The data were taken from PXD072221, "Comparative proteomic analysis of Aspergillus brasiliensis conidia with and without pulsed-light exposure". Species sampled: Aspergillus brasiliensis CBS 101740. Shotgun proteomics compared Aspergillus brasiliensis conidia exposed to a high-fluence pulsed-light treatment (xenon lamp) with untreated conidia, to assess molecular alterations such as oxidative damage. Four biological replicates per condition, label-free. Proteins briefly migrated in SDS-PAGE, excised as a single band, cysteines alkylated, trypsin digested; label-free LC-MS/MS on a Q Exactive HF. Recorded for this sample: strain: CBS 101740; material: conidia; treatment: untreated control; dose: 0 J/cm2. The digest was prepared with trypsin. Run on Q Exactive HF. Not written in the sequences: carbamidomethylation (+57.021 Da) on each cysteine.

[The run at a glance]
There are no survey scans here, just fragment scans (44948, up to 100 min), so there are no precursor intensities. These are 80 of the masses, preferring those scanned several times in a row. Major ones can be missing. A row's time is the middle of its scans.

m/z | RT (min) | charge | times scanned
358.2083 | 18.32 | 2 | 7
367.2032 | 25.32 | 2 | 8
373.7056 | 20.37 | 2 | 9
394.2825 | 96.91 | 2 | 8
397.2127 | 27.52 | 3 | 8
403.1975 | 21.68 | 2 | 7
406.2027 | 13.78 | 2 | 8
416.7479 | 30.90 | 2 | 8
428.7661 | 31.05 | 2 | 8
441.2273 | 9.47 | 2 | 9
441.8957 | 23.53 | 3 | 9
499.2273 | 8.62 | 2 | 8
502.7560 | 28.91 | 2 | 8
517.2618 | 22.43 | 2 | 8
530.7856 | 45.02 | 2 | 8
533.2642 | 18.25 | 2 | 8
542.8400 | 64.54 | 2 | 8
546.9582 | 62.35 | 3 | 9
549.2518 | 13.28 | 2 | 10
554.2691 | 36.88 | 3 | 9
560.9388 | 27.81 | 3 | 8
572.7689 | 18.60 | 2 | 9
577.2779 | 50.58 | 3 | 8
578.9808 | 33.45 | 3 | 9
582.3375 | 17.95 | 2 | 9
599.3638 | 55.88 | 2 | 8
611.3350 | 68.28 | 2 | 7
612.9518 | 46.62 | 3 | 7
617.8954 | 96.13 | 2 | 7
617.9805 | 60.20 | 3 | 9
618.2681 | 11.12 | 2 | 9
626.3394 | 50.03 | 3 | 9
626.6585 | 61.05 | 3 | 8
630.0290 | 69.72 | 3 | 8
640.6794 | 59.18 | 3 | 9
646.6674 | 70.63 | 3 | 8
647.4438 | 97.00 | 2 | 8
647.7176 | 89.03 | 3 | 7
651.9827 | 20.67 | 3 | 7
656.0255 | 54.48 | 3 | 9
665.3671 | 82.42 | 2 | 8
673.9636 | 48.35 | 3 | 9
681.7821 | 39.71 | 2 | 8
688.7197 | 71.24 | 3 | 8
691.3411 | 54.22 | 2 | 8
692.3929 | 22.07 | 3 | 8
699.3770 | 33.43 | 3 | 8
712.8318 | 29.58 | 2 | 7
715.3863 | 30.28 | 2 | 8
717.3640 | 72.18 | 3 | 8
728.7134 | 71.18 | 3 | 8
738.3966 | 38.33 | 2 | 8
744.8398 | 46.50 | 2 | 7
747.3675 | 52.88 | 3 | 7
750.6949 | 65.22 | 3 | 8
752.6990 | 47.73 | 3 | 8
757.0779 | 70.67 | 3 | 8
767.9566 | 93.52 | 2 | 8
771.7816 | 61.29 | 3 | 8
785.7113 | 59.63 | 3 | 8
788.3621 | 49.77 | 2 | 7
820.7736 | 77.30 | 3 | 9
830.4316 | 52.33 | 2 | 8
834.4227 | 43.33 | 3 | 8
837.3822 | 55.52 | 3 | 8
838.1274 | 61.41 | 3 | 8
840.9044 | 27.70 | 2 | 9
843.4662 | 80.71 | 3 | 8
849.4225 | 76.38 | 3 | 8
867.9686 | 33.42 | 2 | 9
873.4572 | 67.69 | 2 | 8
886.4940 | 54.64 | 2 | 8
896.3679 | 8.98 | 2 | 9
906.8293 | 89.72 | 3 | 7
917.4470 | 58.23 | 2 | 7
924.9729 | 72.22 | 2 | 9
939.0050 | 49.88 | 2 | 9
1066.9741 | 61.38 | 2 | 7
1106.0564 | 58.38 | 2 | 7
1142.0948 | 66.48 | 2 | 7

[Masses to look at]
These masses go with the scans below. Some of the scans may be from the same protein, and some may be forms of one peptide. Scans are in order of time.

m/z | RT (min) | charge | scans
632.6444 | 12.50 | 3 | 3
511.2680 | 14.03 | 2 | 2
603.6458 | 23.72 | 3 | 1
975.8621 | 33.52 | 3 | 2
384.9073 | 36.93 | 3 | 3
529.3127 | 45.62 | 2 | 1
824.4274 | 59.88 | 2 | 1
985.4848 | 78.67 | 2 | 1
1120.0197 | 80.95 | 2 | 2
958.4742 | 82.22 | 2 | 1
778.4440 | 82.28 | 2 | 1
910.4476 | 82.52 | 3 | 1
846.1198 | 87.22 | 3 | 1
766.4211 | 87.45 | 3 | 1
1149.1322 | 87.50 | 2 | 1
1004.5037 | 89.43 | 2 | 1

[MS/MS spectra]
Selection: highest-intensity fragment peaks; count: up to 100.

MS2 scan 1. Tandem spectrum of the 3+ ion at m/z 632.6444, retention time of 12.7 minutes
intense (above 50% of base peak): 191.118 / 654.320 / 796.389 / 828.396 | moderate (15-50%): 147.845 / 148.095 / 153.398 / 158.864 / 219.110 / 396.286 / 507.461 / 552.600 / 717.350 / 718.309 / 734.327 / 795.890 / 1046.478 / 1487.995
Annotation: none made
Match: unassigned

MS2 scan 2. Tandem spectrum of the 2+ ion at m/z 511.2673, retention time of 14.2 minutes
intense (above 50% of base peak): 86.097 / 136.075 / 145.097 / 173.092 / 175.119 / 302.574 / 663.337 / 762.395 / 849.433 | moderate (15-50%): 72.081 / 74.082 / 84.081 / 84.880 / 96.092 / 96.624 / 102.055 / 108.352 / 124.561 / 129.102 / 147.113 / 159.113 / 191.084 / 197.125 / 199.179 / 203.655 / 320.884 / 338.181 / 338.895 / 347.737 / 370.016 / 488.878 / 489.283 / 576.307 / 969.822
Annotation: y(1) +R 175.119, y(5) 489.283, y(6) +S 576.307, y(7) +S 663.337, y(9) +SV 849.433, b(2) +TA 173.092, a(2) 145.097, immonium V 72.081, immonium L/I 86.097
Match: TASVSSGLSGR 0.99
From: protein kinase C (ASPBRDRAFT_33469, A0A1L9U914)

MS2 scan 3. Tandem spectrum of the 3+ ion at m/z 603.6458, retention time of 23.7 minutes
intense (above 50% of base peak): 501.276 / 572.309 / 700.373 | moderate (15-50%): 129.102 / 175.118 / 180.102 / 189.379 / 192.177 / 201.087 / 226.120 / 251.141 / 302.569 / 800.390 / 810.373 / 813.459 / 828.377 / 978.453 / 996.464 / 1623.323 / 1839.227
Annotation: y(1) +R 175.118, y(4) +PTQ 501.276, y(4) 2+ 251.141, y(5) +A 572.309, y(6) +Q 700.373, y(7) +L 813.459, b(2) +EA 201.087, b(7) 828.377, b(9) +PA 996.464, b(7)-H2O 810.373, b(9)-H2O 978.453, a(7) 800.390
Match: EAVDRQEPALQAPTQR 0.90
From: Pre-mRNA-splicing factor CLF1 (ASPBRDRAFT_174903, A0A1L9UQF2)

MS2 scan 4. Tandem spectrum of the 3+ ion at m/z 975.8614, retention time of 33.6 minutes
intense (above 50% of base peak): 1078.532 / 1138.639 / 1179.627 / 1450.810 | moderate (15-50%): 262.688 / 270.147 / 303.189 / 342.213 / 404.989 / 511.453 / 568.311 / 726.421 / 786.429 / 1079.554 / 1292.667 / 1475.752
Annotation: y(8) 786.429, y(12) 1138.639, y(15) +PSK 1450.810, y(25) 2+ 1179.627, y(27) 2+ +PE 1292.667, b(4) 342.213, b(6) +PE 568.311, b(12) 1078.532, b(16) 1475.752
Match: KAAAPEPPASSAPATQPSKPLAAPVDVASAK 0.60
From: Cytochrome b5 heme-binding domain-containing protein (ASPBRDRAFT_126574, A0A1L9UHI3), if the peptide is right

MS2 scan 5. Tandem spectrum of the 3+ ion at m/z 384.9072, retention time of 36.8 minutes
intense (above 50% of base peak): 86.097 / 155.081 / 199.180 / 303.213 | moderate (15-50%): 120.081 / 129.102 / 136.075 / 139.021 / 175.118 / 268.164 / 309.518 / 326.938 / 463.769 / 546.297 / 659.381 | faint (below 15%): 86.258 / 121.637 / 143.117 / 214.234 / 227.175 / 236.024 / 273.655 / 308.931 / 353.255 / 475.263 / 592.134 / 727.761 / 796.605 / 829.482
Annotation: y(1) +R 175.118, y(2) +K 303.213, y(4) +GD 475.263, y(5) +A 546.297, y(5) 2+ 273.655, y(6) +L 659.381, y(8) +GI 829.482, y(9) 2+ +P 463.769, y(9) 3+ 309.518, b(2) +IL 227.175, a(2) 199.180, int(PG) 155.081, int(LPG) 268.164, immonium L/I 86.097
Match: ILPGILAGDKR 0.99
From: Cytochrome b5 heme-binding domain-containing protein (ASPBRDRAFT_126574, A0A1L9UHI3)

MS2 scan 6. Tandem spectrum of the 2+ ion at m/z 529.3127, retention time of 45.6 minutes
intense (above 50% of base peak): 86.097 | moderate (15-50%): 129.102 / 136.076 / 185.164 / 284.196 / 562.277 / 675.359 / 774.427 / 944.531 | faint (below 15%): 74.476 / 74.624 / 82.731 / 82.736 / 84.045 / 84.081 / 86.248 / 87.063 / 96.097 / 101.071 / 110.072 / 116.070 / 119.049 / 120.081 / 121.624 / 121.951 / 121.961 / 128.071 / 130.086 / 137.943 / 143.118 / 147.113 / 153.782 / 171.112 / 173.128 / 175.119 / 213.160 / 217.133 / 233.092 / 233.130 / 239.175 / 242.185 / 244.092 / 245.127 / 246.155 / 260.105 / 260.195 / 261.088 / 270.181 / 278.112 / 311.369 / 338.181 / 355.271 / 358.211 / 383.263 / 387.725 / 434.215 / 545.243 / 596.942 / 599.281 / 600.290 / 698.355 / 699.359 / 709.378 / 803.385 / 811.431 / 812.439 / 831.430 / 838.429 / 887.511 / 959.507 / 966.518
Annotation: y(1) +R 175.119, y(3) +CV 434.215, y(4) +Q 562.277, y(5) +I 675.359, y(5) 2+ 338.181, y(6) +V 774.427, y(7) +I 887.511, y(8) +G 944.531, b(2) +IG 171.112, b(3) +I 284.196, b(4) +V 383.263, y(4)-NH3 545.243, a(2) 143.118, a(4) 355.271, int(IV-CO) 185.164, int(IV) 213.160, int(CV) 260.105, int(GIV) 270.181, immonium Q-NH3 84.045, immonium L/I 86.097, immonium Q 101.071
Match: IGIVIQCVR 0.99
From: Cytochrome b5 heme-binding domain-containing protein (ASPBRDRAFT_126574, A0A1L9UHI3)

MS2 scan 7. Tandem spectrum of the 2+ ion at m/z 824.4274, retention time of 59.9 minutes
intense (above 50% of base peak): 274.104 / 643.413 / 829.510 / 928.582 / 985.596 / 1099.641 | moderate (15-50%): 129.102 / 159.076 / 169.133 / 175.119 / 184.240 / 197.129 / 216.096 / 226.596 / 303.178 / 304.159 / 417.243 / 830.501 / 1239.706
Annotation: y(1) +R 175.119, y(2) +E 304.159, y(3) +I 417.243, y(5) +LL 643.413, y(7) +SV 829.510, y(8) +V 928.582, y(9) +G 985.596, y(10) +N 1099.641, b(2) +TG 159.076, b(3) +D 274.104, y(12)-CH4SO 1239.706
Match: TGDAGM[+15.9949]NGVSVLLIER 0.90
From: Cytochrome b5 heme-binding domain-containing protein (ASPBRDRAFT_126574, A0A1L9UHI3)

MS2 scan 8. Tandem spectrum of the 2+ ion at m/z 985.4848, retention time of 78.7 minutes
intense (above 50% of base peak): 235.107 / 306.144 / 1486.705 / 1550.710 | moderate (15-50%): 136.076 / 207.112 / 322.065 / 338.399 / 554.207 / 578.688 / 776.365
Annotation: y(14) 1550.710, b(2) +AY 235.107, b(3) +A 306.144, a(2) 207.112, immonium Y 136.076
Match: AYAIPGGSEEIM[+15.9949]LDLSMR via the M+1 peak 0.35; alternatively AYAIPGGSEEIMLDLSM[+15.9949]R via the M+1 peak 0.20; alternatively AYAIP[+15.9949]GGSEEIMLDLSMR via the M+1 peak 0.05
From: Cytochrome b5 heme-binding domain-containing protein (ASPBRDRAFT_126574, A0A1L9UHI3), if the peptide is right

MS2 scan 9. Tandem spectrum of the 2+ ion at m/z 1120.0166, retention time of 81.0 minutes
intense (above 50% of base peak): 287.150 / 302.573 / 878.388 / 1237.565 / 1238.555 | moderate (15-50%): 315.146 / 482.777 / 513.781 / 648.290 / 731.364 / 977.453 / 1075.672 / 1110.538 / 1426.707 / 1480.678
Annotation: y(5) 648.290, y(7) +TE 878.388, y(8) +V 977.453, y(10) +PY 1237.565, b(2) +QW 315.146, a(2) 287.150
Match: QWVDTEIEPYVTEWDEAK via the M+1 peak 0.90
From: Cytochrome b5 heme-binding domain-containing protein (ASPBRDRAFT_126574, A0A1L9UHI3)

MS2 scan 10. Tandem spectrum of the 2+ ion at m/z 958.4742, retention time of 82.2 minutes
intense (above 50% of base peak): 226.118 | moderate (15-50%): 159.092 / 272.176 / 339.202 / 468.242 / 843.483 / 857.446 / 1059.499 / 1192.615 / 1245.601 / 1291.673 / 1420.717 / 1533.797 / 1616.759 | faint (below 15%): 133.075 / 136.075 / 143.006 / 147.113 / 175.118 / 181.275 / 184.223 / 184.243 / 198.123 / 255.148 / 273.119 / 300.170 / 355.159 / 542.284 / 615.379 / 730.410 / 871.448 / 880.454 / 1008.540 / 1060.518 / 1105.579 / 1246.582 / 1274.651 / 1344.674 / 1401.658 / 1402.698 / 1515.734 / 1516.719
Annotation: y(1) +R 175.118, y(10) 1245.601, y(11) +V 1344.674, y(12) +G 1401.658, y(13) +N 1515.734, y(14) +T 1616.759, b(2) +WI 300.170, b(7) 857.446, b(9) +SD 1059.499, a(2) 272.176, int(TNG) 273.119, immonium Y 136.075, immonium W 159.092
Match: WITNGVWSDYFTTAVR 0.99
From: Cytochrome b5 heme-binding domain-containing protein (ASPBRDRAFT_126574, A0A1L9UHI3)

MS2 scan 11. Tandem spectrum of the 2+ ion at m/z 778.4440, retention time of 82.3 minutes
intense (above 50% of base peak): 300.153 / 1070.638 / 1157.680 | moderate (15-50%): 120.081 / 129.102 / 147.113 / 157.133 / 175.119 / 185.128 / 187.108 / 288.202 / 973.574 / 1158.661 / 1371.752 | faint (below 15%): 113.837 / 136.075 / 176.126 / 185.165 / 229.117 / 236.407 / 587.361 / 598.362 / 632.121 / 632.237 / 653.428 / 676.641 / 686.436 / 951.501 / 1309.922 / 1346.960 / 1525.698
Annotation: y(1) +R 175.119, y(2) +I 288.202, y(4) +LW 587.361, y(5) +V 686.436, y(8) +TSV 973.574, y(9) +P 1070.638, y(10) +S 1157.680, y(12) +DV 1371.752, b(2) +AL 185.128, b(3) +D 300.153, b(10)-H2O 951.501, a(2) 157.133, int(VS) 187.108, int(LD) 229.117
Match: ALDVSPTSVVLWIR 0.99
From: Pre-mRNA-splicing factor CLF1 (ASPBRDRAFT_174903, A0A1L9UQF2)

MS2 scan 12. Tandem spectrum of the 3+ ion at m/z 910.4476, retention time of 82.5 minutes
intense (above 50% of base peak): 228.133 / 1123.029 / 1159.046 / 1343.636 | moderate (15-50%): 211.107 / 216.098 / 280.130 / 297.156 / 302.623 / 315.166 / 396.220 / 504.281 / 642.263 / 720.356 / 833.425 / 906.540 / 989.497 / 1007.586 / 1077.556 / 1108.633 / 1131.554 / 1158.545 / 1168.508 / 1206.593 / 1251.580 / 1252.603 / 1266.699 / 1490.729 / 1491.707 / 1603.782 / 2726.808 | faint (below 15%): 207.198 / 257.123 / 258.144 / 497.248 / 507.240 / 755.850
Annotation: y(4) 504.281, y(6) +TD 720.356, y(7) +L 833.425, y(9) +ML 1077.556, y(10) +E 1206.593, y(11) +H 1343.636, y(12) +F 1490.729, y(18) 2+ 1123.029, y(19) 2+ +A 1158.545, y(21) 2+ +SV 1251.580, b(2) +VQ 228.133, b(3) +S 315.166, b(2)-NH3 211.107, b(3)-H2O 297.156, b(4)-H2O 396.220, int(QS) 216.098, int(SVA) 258.144, y(19) 2+ 13C 1159.046
Match: VQSVAPENWDLFHEMLLTDELSR 0.99
From: Cytochrome b5 heme-binding domain-containing protein (ASPBRDRAFT_126574, A0A1L9UHI3)

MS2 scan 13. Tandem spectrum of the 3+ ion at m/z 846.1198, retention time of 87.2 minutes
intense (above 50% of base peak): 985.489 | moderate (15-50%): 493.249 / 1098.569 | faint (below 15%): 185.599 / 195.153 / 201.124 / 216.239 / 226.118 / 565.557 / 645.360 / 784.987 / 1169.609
Annotation: y(5) 645.360, y(8) +PQN[+0.9840] 985.489, y(8) 2+ 493.249, y(9) +I 1098.569, y(10) +A 1169.609, int(SL) 201.124, int(PQ) 226.118
Match: ASPEDIEKLASLLAIPQN[+0.9840]VLEER 0.50; alternatively ASPEDIEKLASLLAIPQ[+0.9840]NVLEER 0.05
From: Cyanate hydratase (cyn1, A0A1L9U5J5), if the peptide is right

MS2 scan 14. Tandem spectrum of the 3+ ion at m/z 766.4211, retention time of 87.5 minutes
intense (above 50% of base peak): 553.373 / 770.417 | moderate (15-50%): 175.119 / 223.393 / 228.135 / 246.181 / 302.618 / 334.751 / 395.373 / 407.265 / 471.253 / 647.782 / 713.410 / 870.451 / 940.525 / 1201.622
Annotation: y(2) +VK 246.181, y(5) +PPL 553.373, y(6) +C 713.410, y(7) +G 770.417, y(9) +GI 940.525, y(12) +GGF 1201.622, b(6) 471.253, b(9) +VWN 870.451, int(NL) 228.135, int(PPLV) 407.265
Match: VGSGGLVWNLIGGFGIGCPPLVK 0.90
From: Cytochrome b5 heme-binding domain-containing protein (ASPBRDRAFT_126574, A0A1L9UHI3)

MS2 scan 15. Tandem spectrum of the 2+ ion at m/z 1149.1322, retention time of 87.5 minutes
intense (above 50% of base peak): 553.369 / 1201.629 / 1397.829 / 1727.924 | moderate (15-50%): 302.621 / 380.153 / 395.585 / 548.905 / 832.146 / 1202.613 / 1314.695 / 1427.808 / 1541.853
Annotation: y(5) 553.369, y(12) 1201.629, y(14) +LI 1427.808, y(15) +N 1541.853, y(16) +W 1727.924
Match: VGSGGLVWNLIGGFGIGCPPLVK 0.60
From: Cytochrome b5 heme-binding domain-containing protein (ASPBRDRAFT_126574, A0A1L9UHI3), if the peptide is right

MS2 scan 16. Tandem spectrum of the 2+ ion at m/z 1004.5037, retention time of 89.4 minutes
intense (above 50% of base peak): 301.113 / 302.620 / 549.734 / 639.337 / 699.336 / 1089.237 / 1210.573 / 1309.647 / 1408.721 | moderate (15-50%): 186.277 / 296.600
Annotation: y(5) 639.337, y(10) 1210.573, y(11) +V 1309.647, y(12) +V 1408.721, b(3) +ADN 301.113, b(6) +LWV 699.336
Match: ADNLWVVIDEDVYDLTK 0.90
From: Cytochrome b5 heme-binding domain-containing protein (ASPBRDRAFT_126574, A0A1L9UHI3)

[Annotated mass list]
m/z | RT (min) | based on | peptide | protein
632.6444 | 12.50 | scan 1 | unassigned | -
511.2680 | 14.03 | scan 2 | TASVSSGLSGR | protein kinase C (A0A1L9U914)
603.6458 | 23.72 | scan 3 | EAVDRQEPALQAPTQR | Pre-mRNA-splicing factor CLF1 (A0A1L9UQF2)
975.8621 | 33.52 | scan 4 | KAAAPEPPASSAPATQPSKPLAAPVDVASAK (uncertain) | Cytochrome b5 heme-binding domain-containing protein (A0A1L9UHI3), if the peptide is right
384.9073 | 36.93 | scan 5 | ILPGILAGDKR | Cytochrome b5 heme-binding domain-containing protein (A0A1L9UHI3)
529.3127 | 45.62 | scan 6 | IGIVIQCVR | Cytochrome b5 heme-binding domain-containing protein (A0A1L9UHI3)
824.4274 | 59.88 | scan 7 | TGDAGM[+15.9949]NGVSVLLIER | Cytochrome b5 heme-binding domain-containing protein (A0A1L9UHI3)
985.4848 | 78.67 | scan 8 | AYAIPGGSEEIM[+15.9949]LDLSMR via the M+1 peak (only a guess) | Cytochrome b5 heme-binding domain-containing protein (A0A1L9UHI3), if the peptide is right
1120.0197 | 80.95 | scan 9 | QWVDTEIEPYVTEWDEAK via the M+1 peak | Cytochrome b5 heme-binding domain-containing protein (A0A1L9UHI3)
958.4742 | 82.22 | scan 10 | WITNGVWSDYFTTAVR | Cytochrome b5 heme-binding domain-containing protein (A0A1L9UHI3)
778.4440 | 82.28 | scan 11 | ALDVSPTSVVLWIR | Pre-mRNA-splicing factor CLF1 (A0A1L9UQF2)
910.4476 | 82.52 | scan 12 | VQSVAPENWDLFHEMLLTDELSR | Cytochrome b5 heme-binding domain-containing protein (A0A1L9UHI3)
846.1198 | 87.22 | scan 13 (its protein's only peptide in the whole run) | ASPEDIEKLASLLAIPQN[+0.9840]VLEER (uncertain) | cyn1, if the peptide is right (rests on one peptide)
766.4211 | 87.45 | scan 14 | VGSGGLVWNLIGGFGIGCPPLVK | Cytochrome b5 heme-binding domain-containing protein (A0A1L9UHI3)
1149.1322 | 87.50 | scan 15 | VGSGGLVWNLIGGFGIGCPPLVK (uncertain) | Cytochrome b5 heme-binding domain-containing protein (A0A1L9UHI3), if the peptide is right
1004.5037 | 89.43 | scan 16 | ADNLWVVIDEDVYDLTK | Cytochrome b5 heme-binding domain-containing protein (A0A1L9UHI3)

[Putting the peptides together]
- Scans 3 and 11: 2 peptides of Pre-mRNA-splicing factor CLF1 (ASPBRDRAFT_174903, A0A1L9UQF2). These scans cover residues 28-43 and 98-111 of its 677 residues.
- Scans 5, 6, 7, 9, 10, 12, 14 and 16: 8 peptides of Cytochrome b5 heme-binding domain-containing protein (ASPBRDRAFT_126574, A0A1L9UHI3). These scans cover residues 16-32, 152-169, 203-248, 258-268, 306-337 and 392-400 of its 545 residues. Scans 4, 8 and 15 may belong here too.